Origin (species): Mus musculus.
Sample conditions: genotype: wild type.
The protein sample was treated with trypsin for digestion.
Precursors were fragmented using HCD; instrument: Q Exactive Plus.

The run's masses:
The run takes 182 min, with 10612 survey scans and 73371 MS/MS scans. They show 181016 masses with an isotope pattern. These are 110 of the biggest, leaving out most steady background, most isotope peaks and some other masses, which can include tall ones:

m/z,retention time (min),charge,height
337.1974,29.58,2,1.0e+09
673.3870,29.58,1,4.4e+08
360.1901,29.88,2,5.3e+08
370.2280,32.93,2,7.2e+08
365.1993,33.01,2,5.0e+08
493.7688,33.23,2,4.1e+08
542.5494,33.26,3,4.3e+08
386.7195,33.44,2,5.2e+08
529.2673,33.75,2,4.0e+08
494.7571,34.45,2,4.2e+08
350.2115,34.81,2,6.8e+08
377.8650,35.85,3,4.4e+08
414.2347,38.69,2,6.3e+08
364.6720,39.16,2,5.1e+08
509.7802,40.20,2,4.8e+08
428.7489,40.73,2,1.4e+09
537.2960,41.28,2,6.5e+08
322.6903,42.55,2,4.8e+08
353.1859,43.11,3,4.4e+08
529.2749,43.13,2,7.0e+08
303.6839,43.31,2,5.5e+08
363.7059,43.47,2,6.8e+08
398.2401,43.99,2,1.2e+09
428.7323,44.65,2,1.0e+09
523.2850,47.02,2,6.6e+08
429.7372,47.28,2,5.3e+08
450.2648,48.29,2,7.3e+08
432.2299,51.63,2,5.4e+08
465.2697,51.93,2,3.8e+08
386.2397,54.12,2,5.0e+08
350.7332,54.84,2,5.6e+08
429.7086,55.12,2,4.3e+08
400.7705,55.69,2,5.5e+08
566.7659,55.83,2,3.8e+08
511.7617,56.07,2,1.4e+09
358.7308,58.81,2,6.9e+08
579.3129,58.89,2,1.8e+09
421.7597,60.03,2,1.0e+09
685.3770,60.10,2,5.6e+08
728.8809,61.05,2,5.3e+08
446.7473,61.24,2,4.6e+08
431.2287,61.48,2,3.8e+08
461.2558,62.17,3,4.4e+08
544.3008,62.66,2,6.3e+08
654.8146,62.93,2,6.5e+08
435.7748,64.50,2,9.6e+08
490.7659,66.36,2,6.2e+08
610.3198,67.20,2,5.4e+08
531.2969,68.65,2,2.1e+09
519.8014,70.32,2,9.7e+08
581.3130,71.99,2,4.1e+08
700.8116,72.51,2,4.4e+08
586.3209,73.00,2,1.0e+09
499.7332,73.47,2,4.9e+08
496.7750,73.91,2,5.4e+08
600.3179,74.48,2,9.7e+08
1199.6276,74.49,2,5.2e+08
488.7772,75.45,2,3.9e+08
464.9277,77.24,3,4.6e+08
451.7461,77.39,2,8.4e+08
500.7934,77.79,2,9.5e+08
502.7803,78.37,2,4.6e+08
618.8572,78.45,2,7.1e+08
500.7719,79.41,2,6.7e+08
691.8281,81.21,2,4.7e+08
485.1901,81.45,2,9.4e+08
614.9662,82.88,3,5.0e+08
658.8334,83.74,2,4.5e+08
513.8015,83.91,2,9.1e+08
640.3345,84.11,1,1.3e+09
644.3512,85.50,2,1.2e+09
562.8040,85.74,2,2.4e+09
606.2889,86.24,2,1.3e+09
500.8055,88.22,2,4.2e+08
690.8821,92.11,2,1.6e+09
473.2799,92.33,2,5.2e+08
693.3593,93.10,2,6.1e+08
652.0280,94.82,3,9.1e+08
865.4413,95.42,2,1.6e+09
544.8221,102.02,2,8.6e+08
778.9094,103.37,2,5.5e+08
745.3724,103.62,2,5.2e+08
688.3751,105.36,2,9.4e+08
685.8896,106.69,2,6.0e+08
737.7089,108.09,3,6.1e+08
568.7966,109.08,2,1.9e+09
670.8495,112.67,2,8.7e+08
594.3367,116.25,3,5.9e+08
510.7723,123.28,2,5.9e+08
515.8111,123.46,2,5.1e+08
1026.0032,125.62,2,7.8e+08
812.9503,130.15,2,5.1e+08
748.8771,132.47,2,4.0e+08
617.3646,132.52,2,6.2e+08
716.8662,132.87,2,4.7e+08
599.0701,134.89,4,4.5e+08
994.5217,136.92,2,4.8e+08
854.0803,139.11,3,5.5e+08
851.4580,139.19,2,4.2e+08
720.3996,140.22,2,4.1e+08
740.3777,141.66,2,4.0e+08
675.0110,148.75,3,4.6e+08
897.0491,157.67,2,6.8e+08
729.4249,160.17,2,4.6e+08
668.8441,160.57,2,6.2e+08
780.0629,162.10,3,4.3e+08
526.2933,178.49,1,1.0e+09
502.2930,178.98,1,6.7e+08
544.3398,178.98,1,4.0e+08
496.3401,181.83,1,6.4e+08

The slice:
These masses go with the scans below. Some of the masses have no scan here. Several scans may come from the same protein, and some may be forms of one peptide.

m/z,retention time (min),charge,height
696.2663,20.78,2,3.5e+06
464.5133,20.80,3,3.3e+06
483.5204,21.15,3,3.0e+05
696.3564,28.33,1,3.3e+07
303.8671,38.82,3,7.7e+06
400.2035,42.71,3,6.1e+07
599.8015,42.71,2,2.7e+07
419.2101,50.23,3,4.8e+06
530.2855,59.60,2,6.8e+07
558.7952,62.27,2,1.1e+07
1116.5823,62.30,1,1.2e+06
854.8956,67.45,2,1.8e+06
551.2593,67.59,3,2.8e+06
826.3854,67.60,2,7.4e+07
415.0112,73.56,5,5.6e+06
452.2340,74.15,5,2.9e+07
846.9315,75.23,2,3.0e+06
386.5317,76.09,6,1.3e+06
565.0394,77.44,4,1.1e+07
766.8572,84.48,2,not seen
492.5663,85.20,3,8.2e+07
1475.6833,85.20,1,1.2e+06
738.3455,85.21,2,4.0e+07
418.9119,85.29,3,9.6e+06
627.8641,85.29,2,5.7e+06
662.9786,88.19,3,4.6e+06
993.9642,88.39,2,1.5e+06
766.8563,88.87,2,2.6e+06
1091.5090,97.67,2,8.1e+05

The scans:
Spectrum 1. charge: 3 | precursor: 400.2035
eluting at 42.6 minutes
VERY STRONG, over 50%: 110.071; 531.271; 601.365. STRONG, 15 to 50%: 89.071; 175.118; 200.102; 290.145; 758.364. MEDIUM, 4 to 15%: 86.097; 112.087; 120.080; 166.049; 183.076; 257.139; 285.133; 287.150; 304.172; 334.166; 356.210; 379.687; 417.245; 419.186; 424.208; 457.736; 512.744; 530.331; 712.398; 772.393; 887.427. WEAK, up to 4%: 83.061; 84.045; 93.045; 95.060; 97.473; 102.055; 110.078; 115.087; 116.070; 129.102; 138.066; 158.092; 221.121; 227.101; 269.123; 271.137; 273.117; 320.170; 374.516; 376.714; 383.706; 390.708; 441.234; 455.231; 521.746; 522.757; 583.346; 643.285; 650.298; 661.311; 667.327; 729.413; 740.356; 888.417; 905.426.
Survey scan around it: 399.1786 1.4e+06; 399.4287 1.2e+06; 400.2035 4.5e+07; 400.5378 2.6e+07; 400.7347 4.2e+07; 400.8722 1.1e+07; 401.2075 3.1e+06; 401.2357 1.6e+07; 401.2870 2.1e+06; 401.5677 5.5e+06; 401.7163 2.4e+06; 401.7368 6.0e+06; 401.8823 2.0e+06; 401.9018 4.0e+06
Fragment assignments:
- imm(E-H2O), 84.045
- imm(L/I), 86.097
- imm(E), 102.055
- imm(H), 110.071
- imm(R-NH3), 112.087
- imm(F), 120.080
- y1-NH3+, 158.092
- y1+, 175.118
- b3++, 221.121
- PE internal, 227.101
- a2+, 257.139
- y2-NH3+, 273.117
- b2+, 285.133
- y2+, 290.145
- b5++, 334.166
- y6++, 379.687
- b6++, 390.708
- y3+, 419.186
- b3-NH3+, 424.208
- b3+, 441.234
- b7++, 455.231
- y7++, 457.736
- b8++, 512.744
- y8-NH3++, 522.757
- y8++, 531.271
- b5-NH3+, 650.298
- y5+, 661.311
- b5+, 667.327
- y6-H2O+, 740.356
- y6+, 758.364
Interpretation: HFRPELEDR
ID confidence: confident
Runners-up: -
Protein: NADH dehydrogenase [ubiquinone] flavoprotein 1, mitochondrial (Ndufv1, Q91YT0)

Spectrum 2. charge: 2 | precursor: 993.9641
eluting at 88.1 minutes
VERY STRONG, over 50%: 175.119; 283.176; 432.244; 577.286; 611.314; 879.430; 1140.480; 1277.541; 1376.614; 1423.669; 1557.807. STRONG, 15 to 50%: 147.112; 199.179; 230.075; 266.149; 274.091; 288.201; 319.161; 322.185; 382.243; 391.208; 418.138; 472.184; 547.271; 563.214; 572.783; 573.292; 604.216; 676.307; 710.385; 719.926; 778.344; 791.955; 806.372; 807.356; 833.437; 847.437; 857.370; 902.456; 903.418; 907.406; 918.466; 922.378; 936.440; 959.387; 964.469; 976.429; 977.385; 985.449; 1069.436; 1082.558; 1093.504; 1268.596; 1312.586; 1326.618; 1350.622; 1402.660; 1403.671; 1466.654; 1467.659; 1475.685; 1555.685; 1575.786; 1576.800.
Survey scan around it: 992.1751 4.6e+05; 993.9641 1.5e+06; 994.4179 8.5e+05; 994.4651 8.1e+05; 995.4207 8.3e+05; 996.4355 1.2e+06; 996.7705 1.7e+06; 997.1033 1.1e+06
Fragment assignments:
- y1+, 147.112
- b2+, 230.075
- PK[Carbamidomethyl] internal, 283.176
- y3+, 319.161
- PK[Carbamidomethyl]V internal, 382.243
- y4+, 432.244
- y5+, 547.271
- b5+, 611.314
- y6+, 676.307
- b6+, 710.385
- b13++, 778.344
- y7+, 807.356
- b7+, 847.437
- y15++, 879.430
- b8+, 918.466
- y8+, 922.378
- y16++, 936.440
- parent-NH3++, 985.449
- y9+, 1069.436
- y10+, 1140.480
- y11+, 1277.541
- y12+, 1376.614
- y13+, 1475.685
- b13+, 1555.685
Interpretation: DNPK[Carbamidomethyl]VVHAFDMEDLGDK
ID confidence: leaning
Runners-up: -
Protein: CDGSH iron-sulfur domain-containing protein 1 (Cisd1, Q91WS0), if the peptide is right

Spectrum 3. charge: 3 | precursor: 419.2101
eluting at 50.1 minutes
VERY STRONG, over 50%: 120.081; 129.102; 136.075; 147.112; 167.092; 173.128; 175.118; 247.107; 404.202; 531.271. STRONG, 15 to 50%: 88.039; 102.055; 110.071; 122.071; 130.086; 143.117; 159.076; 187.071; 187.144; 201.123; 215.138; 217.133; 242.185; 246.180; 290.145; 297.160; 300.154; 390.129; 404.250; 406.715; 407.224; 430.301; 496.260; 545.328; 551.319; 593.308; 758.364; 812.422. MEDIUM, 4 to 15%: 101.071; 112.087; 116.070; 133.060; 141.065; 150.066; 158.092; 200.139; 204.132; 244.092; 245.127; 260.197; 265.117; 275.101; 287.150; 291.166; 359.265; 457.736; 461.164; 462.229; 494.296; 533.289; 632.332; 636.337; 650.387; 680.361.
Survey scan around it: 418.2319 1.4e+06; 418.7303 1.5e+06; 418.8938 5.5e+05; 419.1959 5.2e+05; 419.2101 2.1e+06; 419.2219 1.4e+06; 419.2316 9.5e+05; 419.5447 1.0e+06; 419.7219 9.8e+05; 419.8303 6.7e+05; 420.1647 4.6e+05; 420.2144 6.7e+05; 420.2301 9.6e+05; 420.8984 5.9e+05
Against scan 1, the neutral mass is about 57.02 Da heavier. The peaks in common include that scan's y1+, y2+, y6+, y7++ and y8++.
Fragment assignments:
- imm(D), 88.039
- imm(E), 102.055
- imm(H), 110.071
- imm(R-NH3), 112.087
- imm(F), 120.081
- y1-NH3+, 158.092
- a1+, 167.092
- y1+, 175.118
- y2+, 290.145
- y7++, 457.736
- y8++, 531.271
- y6+, 758.364
Interpretation: H[Carbamidomethyl]FRPELEDR
ID confidence: tentative
Runners-up: [Carbamidomethyl]-HFRPELEDR, doubtful
Protein: NADH dehydrogenase [ubiquinone] flavoprotein 1, mitochondrial (Ndufv1, Q91YT0), if the peptide is right

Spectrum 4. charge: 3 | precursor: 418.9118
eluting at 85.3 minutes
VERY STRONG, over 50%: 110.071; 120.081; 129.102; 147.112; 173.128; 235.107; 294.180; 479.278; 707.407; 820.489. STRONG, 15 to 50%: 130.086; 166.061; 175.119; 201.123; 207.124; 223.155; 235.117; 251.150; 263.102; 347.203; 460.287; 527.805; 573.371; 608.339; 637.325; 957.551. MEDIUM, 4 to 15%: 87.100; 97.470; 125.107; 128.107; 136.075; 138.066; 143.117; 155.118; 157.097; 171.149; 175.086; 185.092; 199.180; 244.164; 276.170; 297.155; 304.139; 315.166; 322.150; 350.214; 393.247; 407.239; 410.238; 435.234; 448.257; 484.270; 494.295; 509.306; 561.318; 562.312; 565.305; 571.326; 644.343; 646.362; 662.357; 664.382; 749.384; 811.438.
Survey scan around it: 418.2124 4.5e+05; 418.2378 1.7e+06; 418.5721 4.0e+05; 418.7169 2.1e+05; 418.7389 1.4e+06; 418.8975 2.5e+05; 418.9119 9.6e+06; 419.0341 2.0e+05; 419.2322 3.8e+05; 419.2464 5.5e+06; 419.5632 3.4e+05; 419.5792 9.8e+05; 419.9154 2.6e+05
Fragment assignments:
- imm(H), 110.071
- imm(F), 120.081
- y1-H2O+, 129.102
- y1-NH3+, 130.086
- y1+, 147.112
- SP-CO internal, 157.097
- a2+, 173.128
- SP internal, 185.092
- b2+, 201.123
- PH-CO internal, 207.124
- HL-CO internal, 223.155
- PH internal, 235.117
- HL internal, 251.150
- y2-H2O+, 276.170
- y2+, 294.180
- VNT-H2O internal, 297.155
- SPH-H2O internal, 304.139
- VNT internal, 315.166
- SPH internal, 322.150
- y3+, 393.247
- a4+, 407.239
- b4+, 435.234
- y8++, 479.278
- y4+, 494.295
- y9++, 527.805
- y10-H2O++, 562.312
- y10++, 571.326
- y5+, 608.339
- PHLVNT internal, 662.357
- y6+, 707.407
- y7+, 820.489
- y8+, 957.551
Interpretation: LSPHLVNTVFK
ID confidence: confident
Runners-up: -
Protein: Calcium uptake protein 3, mitochondrial (Micu3, Q9CTY5)

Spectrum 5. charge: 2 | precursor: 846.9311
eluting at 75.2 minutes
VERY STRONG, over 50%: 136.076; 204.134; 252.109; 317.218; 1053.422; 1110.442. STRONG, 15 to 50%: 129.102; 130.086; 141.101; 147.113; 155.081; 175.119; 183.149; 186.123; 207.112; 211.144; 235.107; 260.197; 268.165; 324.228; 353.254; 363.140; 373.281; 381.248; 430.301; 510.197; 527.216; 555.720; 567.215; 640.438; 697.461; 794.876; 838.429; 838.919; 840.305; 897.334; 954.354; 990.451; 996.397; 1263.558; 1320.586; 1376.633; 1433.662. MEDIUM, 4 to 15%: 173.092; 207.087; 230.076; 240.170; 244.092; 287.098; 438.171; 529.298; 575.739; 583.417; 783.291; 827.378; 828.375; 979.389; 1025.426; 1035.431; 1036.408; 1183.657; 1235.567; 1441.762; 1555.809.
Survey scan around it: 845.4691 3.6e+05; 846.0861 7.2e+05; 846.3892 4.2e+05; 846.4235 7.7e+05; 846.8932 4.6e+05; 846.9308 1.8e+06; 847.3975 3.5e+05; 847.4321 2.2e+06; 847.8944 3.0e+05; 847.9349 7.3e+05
Fragment assignments:
- y1-H2O+, 129.102
- y1-NH3+, 130.086
- y1+, 147.113
- GP internal, 155.081
- PL-CO internal, 183.149
- PL internal, 211.144
- GD[Carbamidomethyl] internal, 230.076
- NE internal, 244.092
- b2+, 252.109
- y2+, 260.197
- GPL internal, 268.165
- D[Carbamidomethyl]N internal, 287.098
- PLI internal, 324.228
- b3-H2O+, 363.140
- y3+, 373.281
- GPLI internal, 381.248
- b4+, 510.197
- b9++, 527.216
- b10++, 555.720
- y5+, 583.417
- y6+, 640.438
- b7+, 840.305
- b8+, 954.354
- a9+, 1025.426
- b9+, 1053.422
- b10+, 1110.442
- y11+, 1183.657
- b12+, 1320.586
- b13+, 1433.662
- y13+, 1441.762
Interpretation: HNEETGD[Carbamidomethyl]NVGPLIIK
ID confidence: tentative
Runners-up: HNE[Carbamidomethyl]ETGDNVGPLIIK, doubtful; HNEETGDNVGPLIIK[Carbamidomethyl], doubtful
Protein: CDGSH iron-sulfur domain-containing protein 1 (Cisd1, Q91WS0), if the peptide is right

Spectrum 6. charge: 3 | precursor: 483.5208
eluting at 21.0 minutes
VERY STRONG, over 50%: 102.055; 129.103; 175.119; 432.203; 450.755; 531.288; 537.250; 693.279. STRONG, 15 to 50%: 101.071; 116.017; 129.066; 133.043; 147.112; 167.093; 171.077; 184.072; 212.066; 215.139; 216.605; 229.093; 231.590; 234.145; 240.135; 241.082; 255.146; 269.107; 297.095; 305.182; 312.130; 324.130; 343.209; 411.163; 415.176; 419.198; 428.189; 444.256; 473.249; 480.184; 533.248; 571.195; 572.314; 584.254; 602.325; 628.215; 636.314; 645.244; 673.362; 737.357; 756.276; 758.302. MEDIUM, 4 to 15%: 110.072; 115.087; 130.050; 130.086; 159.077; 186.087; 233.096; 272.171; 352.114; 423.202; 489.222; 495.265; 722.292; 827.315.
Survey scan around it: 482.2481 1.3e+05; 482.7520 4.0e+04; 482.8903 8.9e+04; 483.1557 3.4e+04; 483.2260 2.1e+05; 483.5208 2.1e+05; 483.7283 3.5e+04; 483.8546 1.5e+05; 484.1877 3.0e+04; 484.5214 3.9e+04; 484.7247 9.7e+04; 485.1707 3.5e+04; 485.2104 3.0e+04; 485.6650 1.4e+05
Fragment assignments:
- imm(Q), 101.071
- imm(E), 102.055
- imm(H), 110.072
- imm(C(cam)), 133.043
- a1+, 167.093
- y1+, 175.119
- y3++, 216.605
- b2+, 324.130
- b3+, 411.163
- y3-NH3+, 415.176
- y3+, 432.203
- y4+, 533.248
- b4+, 571.195
- b5+, 628.215
- y5+, 693.279
- b6+, 756.276
Interpretation: H[Carbamidomethyl]ESC[Carbamidomethyl]GQC[Carbamidomethyl]TPC[Carbamidomethyl]R
ID confidence: tentative
Runners-up: [Carbamidomethyl]-HESC[Carbamidomethyl]GQC[Carbamidomethyl]TPC[Carbamidomethyl]R, doubtful; HE[Carbamidomethyl]SC[Carbamidomethyl]GQC[Carbamidomethyl]TPC[Carbamidomethyl]R, doubtful
Protein: NADH dehydrogenase [ubiquinone] flavoprotein 1, mitochondrial (Ndufv1, Q91YT0), if the peptide is right

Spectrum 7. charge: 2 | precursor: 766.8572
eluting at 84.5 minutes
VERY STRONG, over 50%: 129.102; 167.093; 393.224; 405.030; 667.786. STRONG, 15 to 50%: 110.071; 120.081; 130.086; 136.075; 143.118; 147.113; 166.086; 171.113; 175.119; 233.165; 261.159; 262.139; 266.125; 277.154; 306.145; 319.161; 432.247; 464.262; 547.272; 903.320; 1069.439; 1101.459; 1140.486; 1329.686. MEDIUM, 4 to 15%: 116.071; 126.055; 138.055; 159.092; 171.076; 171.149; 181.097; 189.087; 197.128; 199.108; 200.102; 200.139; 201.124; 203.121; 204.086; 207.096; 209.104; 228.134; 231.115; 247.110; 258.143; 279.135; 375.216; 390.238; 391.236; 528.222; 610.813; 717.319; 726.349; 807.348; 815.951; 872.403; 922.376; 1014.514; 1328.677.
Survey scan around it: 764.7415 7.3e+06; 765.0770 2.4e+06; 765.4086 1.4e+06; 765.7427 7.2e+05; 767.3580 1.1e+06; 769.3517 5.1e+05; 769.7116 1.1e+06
Fragment assignments:
- imm(H), 110.071
- imm(F), 120.081
- y1-H2O+, 129.102
- y1-NH3+, 130.086
- LG-CO internal, 143.118
- y1+, 147.113
- LG internal, 171.113
- a2+, 171.149
- y2+, 262.139
- H[Carbamidomethyl]A internal, 266.125
- y3+, 319.161
- b3-H2O+, 375.216
- b3+, 393.224
- y4+, 432.247
- b4+, 464.262
- H[Carbamidomethyl]AFD internal, 528.222
- y5+, 547.272
- y11++, 667.786
- y12++, 717.319
- b6+, 726.349
- y7+, 807.348
- y8+, 922.376
- y9+, 1069.439
- b9+, 1101.459
- y10+, 1140.486
Interpretation: VVH[Carbamidomethyl]AFDMEDLGDK
ID confidence: fairly confident
Runners-up: -
Protein: CDGSH iron-sulfur domain-containing protein 1 (Cisd1, Q91WS0)

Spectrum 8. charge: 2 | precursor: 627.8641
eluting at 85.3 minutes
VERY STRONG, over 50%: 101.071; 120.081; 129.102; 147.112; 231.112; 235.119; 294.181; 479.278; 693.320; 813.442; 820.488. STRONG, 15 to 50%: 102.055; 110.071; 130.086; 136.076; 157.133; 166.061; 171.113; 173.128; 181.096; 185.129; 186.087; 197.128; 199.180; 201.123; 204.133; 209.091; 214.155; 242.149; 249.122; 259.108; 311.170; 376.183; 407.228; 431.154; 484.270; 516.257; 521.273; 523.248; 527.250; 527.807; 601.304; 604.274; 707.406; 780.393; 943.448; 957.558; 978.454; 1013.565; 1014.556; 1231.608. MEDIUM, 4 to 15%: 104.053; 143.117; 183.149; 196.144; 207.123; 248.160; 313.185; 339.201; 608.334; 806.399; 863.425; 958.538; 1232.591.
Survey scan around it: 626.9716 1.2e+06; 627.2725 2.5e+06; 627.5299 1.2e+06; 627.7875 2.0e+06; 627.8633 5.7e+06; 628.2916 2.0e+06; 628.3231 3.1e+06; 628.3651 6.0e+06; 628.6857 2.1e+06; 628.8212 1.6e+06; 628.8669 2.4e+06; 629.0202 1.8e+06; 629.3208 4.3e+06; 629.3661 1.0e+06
Same neutral mass as scan 4, in a different charge state and at about the same time. Shared peaks include that scan's y1+, y2+, y5+, y6+, y7+, y8+, y8++ and y9++.
Fragment assignments:
- imm(H), 110.071
- imm(F), 120.081
- y1-H2O+, 129.102
- y1-NH3+, 130.086
- y1+, 147.112
- a2+, 173.128
- b2+, 201.123
- y2+, 294.181
- y8++, 479.278
- y9++, 527.807
- y5+, 608.334
- y6+, 707.406
- y7+, 820.488
- y8+, 957.558
Interpretation: LSPHLVNTVFK
ID confidence: confident
Runners-up: -
Protein: Calcium uptake protein 3, mitochondrial (Micu3, Q9CTY5)

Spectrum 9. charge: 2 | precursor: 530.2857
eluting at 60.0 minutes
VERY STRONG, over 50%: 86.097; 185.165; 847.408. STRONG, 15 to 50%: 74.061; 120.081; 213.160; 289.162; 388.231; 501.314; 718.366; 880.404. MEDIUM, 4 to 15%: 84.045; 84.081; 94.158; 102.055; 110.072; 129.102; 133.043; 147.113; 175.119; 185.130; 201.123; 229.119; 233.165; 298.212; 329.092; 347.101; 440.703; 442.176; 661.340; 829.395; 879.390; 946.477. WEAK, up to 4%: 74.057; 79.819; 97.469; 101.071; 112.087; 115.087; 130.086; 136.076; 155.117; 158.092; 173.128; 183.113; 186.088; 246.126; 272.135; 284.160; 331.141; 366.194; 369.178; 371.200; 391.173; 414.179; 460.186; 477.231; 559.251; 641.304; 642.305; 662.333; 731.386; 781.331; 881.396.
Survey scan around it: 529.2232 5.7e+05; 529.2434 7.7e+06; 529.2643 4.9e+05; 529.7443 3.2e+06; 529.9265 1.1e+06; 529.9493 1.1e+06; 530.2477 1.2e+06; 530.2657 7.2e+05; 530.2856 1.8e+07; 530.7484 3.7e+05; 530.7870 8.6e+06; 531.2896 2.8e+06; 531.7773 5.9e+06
Fragment assignments:
- imm(E-H2O), 84.045
- imm(L/I), 86.097
- imm(E), 102.055
- imm(R-NH3), 112.087
- imm(C(cam)), 133.043
- y1-NH3+, 158.092
- y1+, 175.119
- a2+, 185.165
- VE-CO internal, 201.123
- b2+, 213.160
- VE internal, 229.119
- y3-NH3+, 272.135
- y3+, 289.162
- EGC[Carbamidomethyl]-H2O internal, 329.092
- GC[Carbamidomethyl]L internal, 331.141
- EGC[Carbamidomethyl] internal, 347.101
- y4-NH3+, 371.200
- y4+, 388.231
- EGC[Carbamidomethyl]L internal, 460.186
- y5+, 501.314
- b5+, 559.251
- y6+, 661.340
- y7+, 718.366
- y8-H2O+, 829.395
- y8+, 847.408
- y9+, 946.477
Interpretation: LVEGC[Carbamidomethyl]LVGGR
ID confidence: confident
Runners-up: -
Protein: NADH dehydrogenase [ubiquinone] flavoprotein 1, mitochondrial (Ndufv1, Q91YT0)

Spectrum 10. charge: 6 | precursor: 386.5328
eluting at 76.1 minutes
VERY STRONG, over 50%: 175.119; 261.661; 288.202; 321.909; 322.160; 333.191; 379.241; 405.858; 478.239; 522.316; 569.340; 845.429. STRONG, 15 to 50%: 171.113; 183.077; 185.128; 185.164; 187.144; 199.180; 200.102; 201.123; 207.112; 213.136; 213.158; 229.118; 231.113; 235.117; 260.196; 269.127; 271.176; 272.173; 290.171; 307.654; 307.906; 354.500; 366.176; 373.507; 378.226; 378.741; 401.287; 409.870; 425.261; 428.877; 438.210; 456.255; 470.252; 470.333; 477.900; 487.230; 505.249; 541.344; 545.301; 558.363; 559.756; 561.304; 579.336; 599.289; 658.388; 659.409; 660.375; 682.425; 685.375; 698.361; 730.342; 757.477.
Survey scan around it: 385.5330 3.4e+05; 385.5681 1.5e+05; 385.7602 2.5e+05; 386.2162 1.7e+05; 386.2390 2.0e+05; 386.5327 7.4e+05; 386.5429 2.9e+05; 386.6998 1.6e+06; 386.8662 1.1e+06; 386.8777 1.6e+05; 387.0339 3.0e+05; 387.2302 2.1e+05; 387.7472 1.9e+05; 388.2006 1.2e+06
Fragment assignments:
- y1+, 175.119
- y3++, 213.136
- y4++, 261.661
- y2-NH3+, 271.176
- y2+, 288.202
- b8+++, 373.507
- b9+++, 405.858
- y3+, 425.261
- b10+++, 438.210
- b11+++, 487.230
- y4+, 522.316
- b8++, 559.756
- y5+, 685.375
- b11++, 730.342
Interpretation: SRHEEH[Carbamidomethyl]ERPPFVAYPHLR
ID confidence: doubtful
Runners-up: SRH[Carbamidomethyl]EEHERPPFVAYPHLR, doubtful; [Carbamidomethyl]-SRHEEHERPPFVAYPHLR, doubtful
Protein: Cytochrome c oxidase subunit 6A1, mitochondrial (Cox6a1, P43024), if the peptide is right

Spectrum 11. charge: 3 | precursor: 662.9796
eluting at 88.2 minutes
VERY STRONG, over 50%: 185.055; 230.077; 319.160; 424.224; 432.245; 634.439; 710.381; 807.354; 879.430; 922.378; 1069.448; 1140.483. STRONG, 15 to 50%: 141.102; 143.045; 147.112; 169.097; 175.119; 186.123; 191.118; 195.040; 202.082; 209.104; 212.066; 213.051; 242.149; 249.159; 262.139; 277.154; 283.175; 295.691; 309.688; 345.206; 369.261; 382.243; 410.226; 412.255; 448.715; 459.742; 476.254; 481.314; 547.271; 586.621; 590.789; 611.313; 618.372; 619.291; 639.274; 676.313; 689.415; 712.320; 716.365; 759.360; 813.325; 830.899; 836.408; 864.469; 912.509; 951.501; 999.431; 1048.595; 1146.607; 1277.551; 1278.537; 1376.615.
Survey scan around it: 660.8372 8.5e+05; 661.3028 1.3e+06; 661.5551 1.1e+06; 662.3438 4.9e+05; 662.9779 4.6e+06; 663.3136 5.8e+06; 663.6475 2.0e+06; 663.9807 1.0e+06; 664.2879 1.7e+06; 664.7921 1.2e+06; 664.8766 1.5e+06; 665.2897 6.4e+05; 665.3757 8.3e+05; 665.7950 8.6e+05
Relative to scan 7, this peptide measures about 454.22 Da heavier. Recurring here: scan 7's y2+, y3+, y4+, y5+, y7+, y8+, y9+ and y10+.
Fragment assignments:
- y1+, 147.112
- a2+, 202.082
- HA internal, 209.104
- b2-H2O+, 212.066
- b2-NH3+, 213.051
- b2+, 230.077
- y2+, 262.139
- PK[Carbamidomethyl] internal, 283.175
- y3+, 319.160
- PK[Carbamidomethyl]V internal, 382.243
- b7++, 424.224
- y4+, 432.245
- b8++, 459.742
- PK[Carbamidomethyl]VV internal, 481.314
- y5+, 547.271
- y15+++, 586.621
- b10++, 590.789
- b5+, 611.313
- PK[Carbamidomethyl]VVH internal, 618.372
- y11++, 639.274
- y6+, 676.313
- b6+, 710.381
- b12-NH3++, 712.320
- y7+, 807.354
- y14++, 830.899
- y15++, 879.430
- y8+, 922.378
- y9+, 1069.448
- y10+, 1140.483
- y11+, 1277.551
- y12+, 1376.615
Interpretation: DNPK[Carbamidomethyl]VVHAFDMEDLGDK
ID confidence: leaning
Runners-up: -
Protein: CDGSH iron-sulfur domain-containing protein 1 (Cisd1, Q91WS0), if the peptide is right

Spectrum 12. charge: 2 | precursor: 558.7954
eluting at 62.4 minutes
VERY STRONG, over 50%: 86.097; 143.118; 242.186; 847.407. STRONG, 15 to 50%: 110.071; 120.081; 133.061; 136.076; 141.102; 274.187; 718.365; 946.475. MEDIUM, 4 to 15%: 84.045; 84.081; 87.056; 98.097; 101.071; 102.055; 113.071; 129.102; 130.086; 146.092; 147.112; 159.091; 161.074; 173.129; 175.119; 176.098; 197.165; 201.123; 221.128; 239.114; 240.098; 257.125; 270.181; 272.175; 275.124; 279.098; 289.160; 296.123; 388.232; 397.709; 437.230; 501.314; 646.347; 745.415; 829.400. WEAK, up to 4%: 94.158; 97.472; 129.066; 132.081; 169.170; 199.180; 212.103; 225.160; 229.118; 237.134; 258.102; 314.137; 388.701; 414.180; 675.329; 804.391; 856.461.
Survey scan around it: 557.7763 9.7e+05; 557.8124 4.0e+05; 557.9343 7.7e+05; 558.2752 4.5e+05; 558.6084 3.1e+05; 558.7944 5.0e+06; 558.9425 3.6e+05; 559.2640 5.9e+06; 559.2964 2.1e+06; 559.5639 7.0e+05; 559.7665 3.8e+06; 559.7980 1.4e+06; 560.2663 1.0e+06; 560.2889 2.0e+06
Compared with scan 9, the neutral mass is about 57.02 Da heavier. Shared peaks include scan 9's y1+, y3+, y4+, y5+, y7+, y8+ and y9+. Shifted by that mass: that scan's b2+ to 270.181.
Fragment assignments:
- imm(E-H2O), 84.045
- imm(L/I), 86.097
- imm(E), 102.055
- a1+, 143.118
- y1+, 175.119
- VE-CO internal, 201.123
- VE internal, 229.118
- a2+, 242.186
- b2+, 270.181
- y3+, 289.160
- y4+, 388.232
- y5+, 501.314
- y7+, 718.365
- y8-H2O+, 829.400
- y8+, 847.407
- y9+, 946.475
Interpretation: [Carbamidomethyl]-LVEGC[Carbamidomethyl]LVGGR
ID confidence: fairly confident
Runners-up: -
Protein: NADH dehydrogenase [ubiquinone] flavoprotein 1, mitochondrial (Ndufv1, Q91YT0)

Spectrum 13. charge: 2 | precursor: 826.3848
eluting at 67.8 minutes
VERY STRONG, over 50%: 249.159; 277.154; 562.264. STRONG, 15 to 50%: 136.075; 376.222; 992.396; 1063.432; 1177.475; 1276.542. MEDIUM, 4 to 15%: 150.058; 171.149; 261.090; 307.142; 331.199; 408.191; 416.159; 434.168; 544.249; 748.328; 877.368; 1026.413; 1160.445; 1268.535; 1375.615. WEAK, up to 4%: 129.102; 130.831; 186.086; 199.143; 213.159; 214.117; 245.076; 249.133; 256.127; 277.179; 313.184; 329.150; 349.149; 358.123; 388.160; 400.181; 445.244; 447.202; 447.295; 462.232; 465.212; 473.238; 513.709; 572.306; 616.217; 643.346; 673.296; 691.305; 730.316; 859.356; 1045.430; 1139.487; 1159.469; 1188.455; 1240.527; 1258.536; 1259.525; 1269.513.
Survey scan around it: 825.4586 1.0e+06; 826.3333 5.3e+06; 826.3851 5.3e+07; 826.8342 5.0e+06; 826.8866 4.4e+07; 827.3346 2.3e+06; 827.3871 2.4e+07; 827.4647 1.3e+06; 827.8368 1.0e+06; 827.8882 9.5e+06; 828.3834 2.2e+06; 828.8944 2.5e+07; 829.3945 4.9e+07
Fragment assignments:
- y1-H2O+, 129.102
- imm(Y), 136.075
- VV-CO internal, 171.149
- NA internal, 186.086
- VV internal, 199.143
- LV internal, 213.159
- VN internal, 214.117
- DE internal, 245.076
- a2+, 249.159
- PGT internal, 256.127
- b2+, 277.154
- y2+, 307.142
- VVN internal, 313.184
- b3+, 376.222
- VNAD internal, 400.181
- y3+, 408.191
- PGTC[Carbamidomethyl] internal, 416.159
- y4-H2O+, 447.202
- y4+, 465.212
- y5-H2O+, 544.249
- y5+, 562.264
- b5-NH3+, 572.306
- b6-NH3+, 643.346
- y6-H2O+, 673.296
- y6+, 691.305
- y7-H2O+, 730.316
- y7+, 748.328
- y8-H2O+, 859.356
- y8+, 877.368
- y9+, 992.396
- y10-H2O+, 1045.430
- y10+, 1063.432
- y11-H2O+, 1159.469
- y11-NH3+, 1160.445
- y11+, 1177.475
- y12-H2O+, 1258.536
- y12-NH3+, 1259.525
- y12+, 1276.542
- y13+, 1375.615
Interpretation: YLVVNADEGEPGTC[Carbamidomethyl]K
ID confidence: confident
Runners-up: -
Protein: NADH dehydrogenase [ubiquinone] flavoprotein 1, mitochondrial (Ndufv1, Q91YT0)

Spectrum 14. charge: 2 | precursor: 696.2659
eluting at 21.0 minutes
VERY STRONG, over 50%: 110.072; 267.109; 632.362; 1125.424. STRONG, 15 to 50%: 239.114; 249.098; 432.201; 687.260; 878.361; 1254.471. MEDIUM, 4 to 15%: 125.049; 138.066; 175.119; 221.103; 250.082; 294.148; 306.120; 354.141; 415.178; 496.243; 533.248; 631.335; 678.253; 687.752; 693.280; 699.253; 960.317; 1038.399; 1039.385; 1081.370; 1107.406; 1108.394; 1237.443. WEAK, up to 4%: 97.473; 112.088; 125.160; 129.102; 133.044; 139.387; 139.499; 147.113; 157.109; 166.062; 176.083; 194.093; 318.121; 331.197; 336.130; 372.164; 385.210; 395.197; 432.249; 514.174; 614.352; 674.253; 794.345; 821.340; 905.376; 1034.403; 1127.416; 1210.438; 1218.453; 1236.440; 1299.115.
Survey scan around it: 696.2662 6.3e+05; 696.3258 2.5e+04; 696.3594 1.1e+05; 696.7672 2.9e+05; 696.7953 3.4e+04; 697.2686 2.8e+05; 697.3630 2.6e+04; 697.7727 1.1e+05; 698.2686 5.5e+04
Fragment assignments:
- imm(H), 110.072
- imm(R-NH3), 112.088
- imm(C(cam)), 133.044
- y1-H2O+, 157.109
- y1+, 175.119
- a2+, 239.114
- b2-H2O+, 249.098
- b2+, 267.109
- y2-NH3+, 318.121
- b3-H2O+, 336.130
- b3+, 354.141
- y3-NH3+, 415.178
- y3+, 432.201
- b4+, 514.174
- y4+, 533.248
- parent-H2O++, 687.260
- parent-NH3++, 687.752
- y5+, 693.280
- b6+, 699.253
- y6+, 821.340
- y7+, 878.361
- y8+, 1038.399
- y9-H2O+, 1107.406
- y9-NH3+, 1108.394
- y9+, 1125.424
- y10-NH3+, 1237.443
- y10+, 1254.471
Interpretation: HESC[Carbamidomethyl]GQC[Carbamidomethyl]TPC[Carbamidomethyl]R
ID confidence: confident
Runners-up: -
Protein: NADH dehydrogenase [ubiquinone] flavoprotein 1, mitochondrial (Ndufv1, Q91YT0)

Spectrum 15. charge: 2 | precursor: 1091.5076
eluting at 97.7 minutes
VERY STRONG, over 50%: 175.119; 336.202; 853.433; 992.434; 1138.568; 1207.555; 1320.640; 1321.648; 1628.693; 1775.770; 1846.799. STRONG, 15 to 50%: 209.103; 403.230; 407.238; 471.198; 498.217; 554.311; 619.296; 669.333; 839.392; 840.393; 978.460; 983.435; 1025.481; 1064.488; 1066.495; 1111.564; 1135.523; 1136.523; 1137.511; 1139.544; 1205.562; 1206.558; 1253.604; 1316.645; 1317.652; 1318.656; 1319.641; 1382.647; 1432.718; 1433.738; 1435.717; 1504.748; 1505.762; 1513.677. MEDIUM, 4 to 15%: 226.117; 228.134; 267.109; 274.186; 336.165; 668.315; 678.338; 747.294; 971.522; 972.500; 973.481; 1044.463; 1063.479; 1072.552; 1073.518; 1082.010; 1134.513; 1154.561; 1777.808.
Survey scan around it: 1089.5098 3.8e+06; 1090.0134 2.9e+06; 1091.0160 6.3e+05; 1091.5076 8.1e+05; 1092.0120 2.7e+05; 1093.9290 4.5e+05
Fragment assignments:
- y1+, 175.119
- HA internal, 209.103
- b3+, 336.202
- b4+, 407.238
- HAFD internal, 471.198
- y3+, 498.217
- b5+, 554.311
- y5+, 668.315
- b6+, 669.333
- y6+, 853.433
- y16-H2O++, 983.435
- y16++, 992.434
- y8+, 1025.481
- y9+, 1138.568
- y10+, 1253.604
- y11+, 1382.647
- y12+, 1513.677
- y13+, 1628.693
- y14+, 1775.770
- y15+, 1846.799
Interpretation: VVHAFDMEDLGDK[Carbamidomethyl]AVYC[Carbamidomethyl]R
ID confidence: fairly confident
Runners-up: -
Protein: CDGSH iron-sulfur domain-containing protein 1 (Cisd1, Q91WS0)

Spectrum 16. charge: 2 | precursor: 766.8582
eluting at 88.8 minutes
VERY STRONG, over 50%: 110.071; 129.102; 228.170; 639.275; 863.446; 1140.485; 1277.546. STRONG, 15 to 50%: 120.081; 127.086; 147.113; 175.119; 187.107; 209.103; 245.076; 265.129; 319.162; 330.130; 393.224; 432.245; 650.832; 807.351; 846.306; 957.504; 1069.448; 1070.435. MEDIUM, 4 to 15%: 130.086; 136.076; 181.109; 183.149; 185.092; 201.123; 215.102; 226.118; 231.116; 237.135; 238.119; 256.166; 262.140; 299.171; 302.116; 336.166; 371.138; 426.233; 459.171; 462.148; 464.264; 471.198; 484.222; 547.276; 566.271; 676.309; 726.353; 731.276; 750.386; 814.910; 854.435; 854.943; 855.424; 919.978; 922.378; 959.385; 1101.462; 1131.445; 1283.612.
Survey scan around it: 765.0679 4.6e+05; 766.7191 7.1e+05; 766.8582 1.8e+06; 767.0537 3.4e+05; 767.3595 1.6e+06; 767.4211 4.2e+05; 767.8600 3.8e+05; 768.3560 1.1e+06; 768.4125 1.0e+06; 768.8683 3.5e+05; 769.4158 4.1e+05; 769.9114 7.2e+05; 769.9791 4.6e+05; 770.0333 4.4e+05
Same precursor as scan 7, but 4 min later. A modification may sit on another residue here, which would move the fragments between the two sites. Shared peaks include that scan's y2+, y3+, y4+, y5+, y7+, y8+, y9+ and y10+.
Fragment assignments:
- imm(H), 110.071
- imm(F), 120.081
- a1+, 129.102
- y1-NH3+, 130.086
- y1+, 147.113
- HA-CO internal, 181.109
- HA internal, 209.103
- a2+, 228.170
- VH internal, 237.135
- ED internal, 245.076
- b2+, 256.166
- y2+, 262.140
- y3+, 319.162
- b3+, 393.224
- y4+, 432.245
- b4+, 464.264
- HAFD internal, 471.198
- y5+, 547.276
- y11++, 639.275
- y6+, 676.309
- b6+, 726.353
- y7+, 807.351
- y8+, 922.378
- y9+, 1069.448
- b9+, 1101.462
- y10+, 1140.485
- y11+, 1277.546
Interpretation: [Carbamidomethyl]-VVHAFDMEDLGDK
ID confidence: leaning
Runners-up: -
Protein: CDGSH iron-sulfur domain-containing protein 1 (Cisd1, Q91WS0), if the peptide is right

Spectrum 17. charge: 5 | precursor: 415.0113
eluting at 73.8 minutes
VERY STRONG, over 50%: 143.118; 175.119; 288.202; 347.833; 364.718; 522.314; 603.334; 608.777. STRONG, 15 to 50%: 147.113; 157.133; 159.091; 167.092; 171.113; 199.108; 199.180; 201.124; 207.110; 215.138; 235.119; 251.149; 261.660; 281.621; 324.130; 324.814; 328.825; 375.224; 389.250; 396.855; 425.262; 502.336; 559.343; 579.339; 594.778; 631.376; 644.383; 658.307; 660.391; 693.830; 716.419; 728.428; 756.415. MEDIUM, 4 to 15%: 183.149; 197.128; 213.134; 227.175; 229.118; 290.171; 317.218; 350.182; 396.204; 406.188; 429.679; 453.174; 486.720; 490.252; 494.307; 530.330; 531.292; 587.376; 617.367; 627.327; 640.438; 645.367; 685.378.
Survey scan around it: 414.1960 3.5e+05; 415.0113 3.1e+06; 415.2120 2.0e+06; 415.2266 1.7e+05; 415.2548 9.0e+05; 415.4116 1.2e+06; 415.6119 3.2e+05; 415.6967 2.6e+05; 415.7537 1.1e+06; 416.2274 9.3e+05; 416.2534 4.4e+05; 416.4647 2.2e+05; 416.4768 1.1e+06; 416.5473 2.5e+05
Fragment assignments:
- a1+, 167.092
- y1+, 175.119
- y3++, 213.134
- y4++, 261.660
- y2+, 288.202
- b2+, 324.130
- b7+++, 324.814
- b9+++, 406.188
- y3+, 425.262
- b6-NH3++, 429.679
- b3+, 453.174
- b7++, 486.720
- y4+, 522.314
- b9++, 608.777
- b10++, 658.307
- y5+, 685.378
- b11++, 693.830
- y6+, 756.415
Interpretation: [Carbamidomethyl]-HEEHERPPFVAYPHLR
ID confidence: tentative
Runners-up: H[Carbamidomethyl]EEHERPPFVAYPHLR, doubtful
Protein: Cytochrome c oxidase subunit 6A1, mitochondrial (Cox6a1, P43024), if the peptide is right

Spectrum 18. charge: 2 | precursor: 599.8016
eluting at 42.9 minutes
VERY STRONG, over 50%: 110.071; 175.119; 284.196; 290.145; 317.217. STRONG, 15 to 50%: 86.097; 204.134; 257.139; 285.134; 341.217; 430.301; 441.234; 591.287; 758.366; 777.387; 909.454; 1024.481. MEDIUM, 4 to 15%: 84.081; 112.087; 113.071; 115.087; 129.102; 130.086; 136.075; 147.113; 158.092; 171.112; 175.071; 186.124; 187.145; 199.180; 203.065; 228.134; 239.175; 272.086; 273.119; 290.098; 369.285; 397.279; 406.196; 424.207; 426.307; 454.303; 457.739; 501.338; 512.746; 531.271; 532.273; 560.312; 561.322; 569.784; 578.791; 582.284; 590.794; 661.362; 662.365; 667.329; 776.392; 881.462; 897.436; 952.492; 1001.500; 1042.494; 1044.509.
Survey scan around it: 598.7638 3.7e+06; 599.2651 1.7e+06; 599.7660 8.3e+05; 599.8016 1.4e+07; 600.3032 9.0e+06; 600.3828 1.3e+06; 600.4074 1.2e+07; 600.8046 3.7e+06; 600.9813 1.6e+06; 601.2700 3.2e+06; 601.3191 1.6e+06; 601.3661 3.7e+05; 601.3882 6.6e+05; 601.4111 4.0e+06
The same neutral mass as scan 1, at another charge and at about the same time. Recurring here: scan 1's b3+, b5+, b8++, y1+, y2+, y6+, y7++ and y8++.
Fragment assignments:
- imm(L/I), 86.097
- imm(H), 110.071
- imm(R-NH3), 112.087
- y1-NH3+, 158.092
- y1+, 175.119
- a2+, 257.139
- y2-NH3+, 273.119
- b2+, 285.134
- y2+, 290.145
- b3-NH3+, 424.207
- b3+, 441.234
- y7++, 457.739
- b8++, 512.746
- y8++, 531.271
- y4+, 532.273
- parent-H2O++, 590.794
- parent-NH3++, 591.287
- b5+, 667.329
- y6+, 758.366
- a7+, 881.462
- y7-NH3+, 897.436
- b7+, 909.454
- b8+, 1024.481
- y8-NH3+, 1044.509
Interpretation: HFRPELEDR
ID confidence: confident
Runners-up: -
Protein: NADH dehydrogenase [ubiquinone] flavoprotein 1, mitochondrial (Ndufv1, Q91YT0)

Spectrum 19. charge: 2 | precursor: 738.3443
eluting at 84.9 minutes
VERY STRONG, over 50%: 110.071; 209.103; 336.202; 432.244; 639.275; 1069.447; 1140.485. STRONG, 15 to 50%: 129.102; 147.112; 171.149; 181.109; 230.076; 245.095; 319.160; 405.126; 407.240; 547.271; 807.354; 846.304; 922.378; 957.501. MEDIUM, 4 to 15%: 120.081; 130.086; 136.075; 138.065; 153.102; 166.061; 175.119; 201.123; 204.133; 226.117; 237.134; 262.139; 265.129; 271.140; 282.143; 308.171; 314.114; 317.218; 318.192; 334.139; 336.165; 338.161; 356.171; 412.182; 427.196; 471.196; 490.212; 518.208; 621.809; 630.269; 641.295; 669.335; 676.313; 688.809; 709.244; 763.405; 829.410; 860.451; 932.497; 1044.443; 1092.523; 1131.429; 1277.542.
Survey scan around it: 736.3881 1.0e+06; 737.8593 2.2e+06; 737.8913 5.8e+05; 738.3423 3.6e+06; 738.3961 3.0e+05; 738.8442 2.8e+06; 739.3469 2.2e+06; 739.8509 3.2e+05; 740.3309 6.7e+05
Against scan 7, the neutral mass is about 57.03 Da lighter. Recurring here: that scan's y2+, y3+, y4+, y5+, y7+, y8+, y9+ and y10+. Moved by the same mass, divided by the ion's charge: that scan's b3+ to 336.202, b4+ to 407.240, b6+ to 669.335, b9+ to 1044.443, y11++ to 639.275.
Fragment assignments:
- imm(H), 110.071
- imm(F), 120.081
- y1-H2O+, 129.102
- y1-NH3+, 130.086
- y1+, 147.112
- a2+, 171.149
- HA-CO internal, 181.109
- HA internal, 209.103
- VH internal, 237.134
- y2+, 262.139
- VHA internal, 308.171
- b3-H2O+, 318.192
- y3+, 319.160
- AFD internal, 334.139
- b3+, 336.202
- HAF internal, 356.171
- b4+, 407.240
- y4+, 432.244
- HAFD internal, 471.196
- y5+, 547.271
- y11-H2O++, 630.269
- y11++, 639.275
- b6+, 669.335
- y6+, 676.313
- y12++, 688.809
- y7+, 807.354
- y8+, 922.378
- b9+, 1044.443
- y9+, 1069.447
- y10+, 1140.485
- y11+, 1277.542
Interpretation: VVHAFDMEDLGDK
ID confidence: confident
Runners-up: -
Protein: CDGSH iron-sulfur domain-containing protein 1 (Cisd1, Q91WS0)

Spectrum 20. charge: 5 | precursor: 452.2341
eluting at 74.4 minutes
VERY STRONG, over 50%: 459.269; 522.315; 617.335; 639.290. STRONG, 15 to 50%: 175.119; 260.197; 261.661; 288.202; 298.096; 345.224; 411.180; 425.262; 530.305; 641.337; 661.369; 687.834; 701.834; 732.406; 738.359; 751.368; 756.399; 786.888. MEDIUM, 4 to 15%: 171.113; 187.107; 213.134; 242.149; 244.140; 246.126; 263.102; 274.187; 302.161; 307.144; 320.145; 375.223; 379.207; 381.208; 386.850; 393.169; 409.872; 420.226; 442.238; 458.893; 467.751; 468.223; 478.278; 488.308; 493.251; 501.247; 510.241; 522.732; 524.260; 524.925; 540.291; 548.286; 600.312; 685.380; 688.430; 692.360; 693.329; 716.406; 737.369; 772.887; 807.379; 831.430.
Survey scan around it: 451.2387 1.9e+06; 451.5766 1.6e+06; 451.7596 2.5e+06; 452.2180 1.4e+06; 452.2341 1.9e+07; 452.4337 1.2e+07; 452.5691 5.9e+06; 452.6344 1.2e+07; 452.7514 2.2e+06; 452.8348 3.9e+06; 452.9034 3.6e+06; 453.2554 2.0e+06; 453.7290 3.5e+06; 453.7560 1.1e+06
Fragment assignments:
- VA internal, 171.113
- y1+, 175.119
- y3++, 213.134
- b2+, 244.140
- y4++, 261.661
- y2+, 288.202
- b5++, 320.145
- b9+++, 386.850
- y3+, 425.262
- b11+++, 468.223
- b12+++, 501.247
- b4+, 510.241
- y4+, 522.315
- b8-NH3++, 522.732
- b13+++, 524.925
- y13+++, 540.291
- b5+, 639.290
- y5+, 685.380
- b11++, 701.834
- b12++, 751.368
- b13++, 786.888
Interpretation: SRHEEHERPPFVAYPHLR
ID confidence: confident
Runners-up: -
Protein: Cytochrome c oxidase subunit 6A1, mitochondrial (Cox6a1, P43024)

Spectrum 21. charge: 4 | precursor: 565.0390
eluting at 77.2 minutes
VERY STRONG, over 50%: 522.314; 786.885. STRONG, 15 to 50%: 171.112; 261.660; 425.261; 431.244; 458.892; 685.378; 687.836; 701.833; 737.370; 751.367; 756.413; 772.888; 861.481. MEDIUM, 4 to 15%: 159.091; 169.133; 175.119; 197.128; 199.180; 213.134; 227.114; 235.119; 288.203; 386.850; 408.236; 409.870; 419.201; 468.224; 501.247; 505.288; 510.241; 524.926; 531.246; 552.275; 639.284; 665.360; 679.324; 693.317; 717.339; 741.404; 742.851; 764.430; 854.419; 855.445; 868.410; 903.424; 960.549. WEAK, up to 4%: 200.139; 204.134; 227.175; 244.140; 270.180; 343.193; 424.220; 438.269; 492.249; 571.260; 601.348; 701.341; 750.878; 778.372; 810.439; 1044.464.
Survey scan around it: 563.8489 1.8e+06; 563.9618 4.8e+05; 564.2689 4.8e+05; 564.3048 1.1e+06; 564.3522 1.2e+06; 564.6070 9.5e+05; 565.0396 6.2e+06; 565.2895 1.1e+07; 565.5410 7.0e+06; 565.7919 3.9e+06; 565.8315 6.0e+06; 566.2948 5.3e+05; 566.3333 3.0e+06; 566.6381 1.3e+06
The same neutral mass as scan 20, at another charge, but 3 min later. Recurring here: that scan's b13+++, y1+, y2+, y3+, y3++, y4+, y4++ and y5+.
Fragment assignments:
- VA internal, 171.112
- y1+, 175.119
- y3++, 213.134
- b2-NH3+, 227.114
- PH internal, 235.119
- b2+, 244.140
- y4++, 261.660
- y2+, 288.203
- y5++, 343.193
- b9+++, 386.850
- y3-NH3+, 408.236
- b10+++, 419.201
- y3+, 425.261
- b11+++, 468.224
- b12+++, 501.247
- y4-NH3+, 505.288
- b4+, 510.241
- y4+, 522.314
- b13+++, 524.926
- b8++, 531.246
- b9-NH3++, 571.260
- b5+, 639.284
- y5+, 685.378
- b11-NH3++, 693.317
- b11++, 701.833
- y12++, 741.404
- b12-NH3++, 742.851
- b12++, 751.367
- y6+, 756.413
- b13-NH3++, 778.372
- b13++, 786.885
- b14++, 868.410
- b8-NH3+, 1044.464
Interpretation: SRHEEHERPPFVAYPHLR
ID confidence: confident
Runners-up: -
Protein: Cytochrome c oxidase subunit 6A1, mitochondrial (Cox6a1, P43024)

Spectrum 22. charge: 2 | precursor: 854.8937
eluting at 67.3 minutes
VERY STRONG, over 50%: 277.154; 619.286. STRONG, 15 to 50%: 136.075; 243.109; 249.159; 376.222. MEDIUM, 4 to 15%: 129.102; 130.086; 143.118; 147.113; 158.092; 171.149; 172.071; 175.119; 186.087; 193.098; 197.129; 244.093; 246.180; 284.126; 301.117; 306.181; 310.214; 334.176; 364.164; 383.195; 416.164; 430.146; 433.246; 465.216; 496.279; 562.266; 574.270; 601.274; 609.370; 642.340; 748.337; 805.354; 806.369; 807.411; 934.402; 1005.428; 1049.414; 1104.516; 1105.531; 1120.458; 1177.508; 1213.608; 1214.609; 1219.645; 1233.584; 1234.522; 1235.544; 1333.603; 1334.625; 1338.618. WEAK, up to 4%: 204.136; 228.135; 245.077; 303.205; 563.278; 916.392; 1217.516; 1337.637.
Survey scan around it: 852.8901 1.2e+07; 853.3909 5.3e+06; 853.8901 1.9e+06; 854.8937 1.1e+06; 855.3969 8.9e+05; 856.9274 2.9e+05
Fragment assignments:
- y1-H2O+, 129.102
- y1-NH3+, 130.086
- imm(Y), 136.075
- y1+, 147.113
- a2+, 249.159
- b2+, 277.154
- NAD internal, 301.117
- b3+, 376.222
- y4+, 465.216
- y5+, 562.266
- y6+, 748.337
- y7+, 805.354
- y8-H2O+, 916.392
- y8+, 934.402
- y9+, 1049.414
- y10+, 1120.458
- y11+, 1234.522
Interpretation: YLVVNADEGE[Carbamidomethyl]PGTC[Carbamidomethyl]K
ID confidence: doubtful
Runners-up: YLVVNADEGEPGTC[Carbamidomethyl]K[Carbamidomethyl], doubtful
Protein: NADH dehydrogenase [ubiquinone] flavoprotein 1, mitochondrial (Ndufv1, Q91YT0), if the peptide is right

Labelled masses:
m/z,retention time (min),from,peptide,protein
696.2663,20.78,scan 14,HESC[Carbamidomethyl]GQC[Carbamidomethyl]TPC[Carbamidomethyl]R,Ndufv1
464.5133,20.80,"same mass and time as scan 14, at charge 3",HESC[Carbamidomethyl]GQC[Carbamidomethyl]TPC[Carbamidomethyl]R,Ndufv1
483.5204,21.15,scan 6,H[Carbamidomethyl]ESC[Carbamidomethyl]GQC[Carbamidomethyl]TPC[Carbamidomethyl]R (only a guess),"Ndufv1, if the peptide is right"
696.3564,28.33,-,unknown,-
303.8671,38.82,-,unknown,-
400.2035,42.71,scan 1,HFRPELEDR,Ndufv1
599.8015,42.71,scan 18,HFRPELEDR,Ndufv1
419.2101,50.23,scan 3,H[Carbamidomethyl]FRPELEDR (uncertain),"Ndufv1, if the peptide is right"
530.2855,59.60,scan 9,LVEGC[Carbamidomethyl]LVGGR,Ndufv1
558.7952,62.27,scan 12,[Carbamidomethyl]-LVEGC[Carbamidomethyl]LVGGR,Ndufv1
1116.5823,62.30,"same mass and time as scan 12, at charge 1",[Carbamidomethyl]-LVEGC[Carbamidomethyl]LVGGR,Ndufv1
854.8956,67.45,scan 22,YLVVNADEGE[Carbamidomethyl]PGTC[Carbamidomethyl]K (only a guess),"Ndufv1, if the peptide is right"
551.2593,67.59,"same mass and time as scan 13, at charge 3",YLVVNADEGEPGTC[Carbamidomethyl]K,Ndufv1
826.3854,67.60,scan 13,YLVVNADEGEPGTC[Carbamidomethyl]K,Ndufv1
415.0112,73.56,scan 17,[Carbamidomethyl]-HEEHERPPFVAYPHLR (only a guess),"Cox6a1, if the peptide is right"
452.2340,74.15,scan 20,SRHEEHERPPFVAYPHLR,Cox6a1
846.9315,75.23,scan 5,HNEETGD[Carbamidomethyl]NVGPLIIK (only a guess),"Cisd1, if the peptide is right"
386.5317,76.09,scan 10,SRHEEH[Carbamidomethyl]ERPPFVAYPHLR (only a guess),"Cox6a1, if the peptide is right"
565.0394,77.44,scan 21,SRHEEHERPPFVAYPHLR,Cox6a1
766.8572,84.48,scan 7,VVH[Carbamidomethyl]AFDMEDLGDK,Cisd1
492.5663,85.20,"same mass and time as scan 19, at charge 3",VVHAFDMEDLGDK,Cisd1
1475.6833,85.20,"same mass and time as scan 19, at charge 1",VVHAFDMEDLGDK,Cisd1
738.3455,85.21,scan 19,VVHAFDMEDLGDK,Cisd1
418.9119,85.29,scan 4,LSPHLVNTVFK,Micu3
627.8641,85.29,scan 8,LSPHLVNTVFK,Micu3
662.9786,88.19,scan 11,DNPK[Carbamidomethyl]VVHAFDMEDLGDK (uncertain),"Cisd1, if the peptide is right"
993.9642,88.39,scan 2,DNPK[Carbamidomethyl]VVHAFDMEDLGDK (uncertain),"Cisd1, if the peptide is right"
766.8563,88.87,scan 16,[Carbamidomethyl]-VVHAFDMEDLGDK (uncertain),"Cisd1, if the peptide is right"
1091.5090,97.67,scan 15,VVHAFDMEDLGDK[Carbamidomethyl]AVYC[Carbamidomethyl]R,Cisd1

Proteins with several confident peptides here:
- Scans 1, 9, 12, 13, 14 and 18: 4 peptides of NADH dehydrogenase [ubiquinone] flavoprotein 1, mitochondrial (Ndufv1, Q91YT0). These scans cover residues 112-126, 138-147, 376-386 and 441-449 of its 464 residues. Scans 3, 6 and 22 may belong here too.
- Scans 7, 15 and 19: 2 peptides of CDGSH iron-sulfur domain-containing protein 1 (Cisd1, Q91WS0). These scans cover residues 56-73 of its 108 residues. Scans 2, 5, 11 and 16 may belong here too.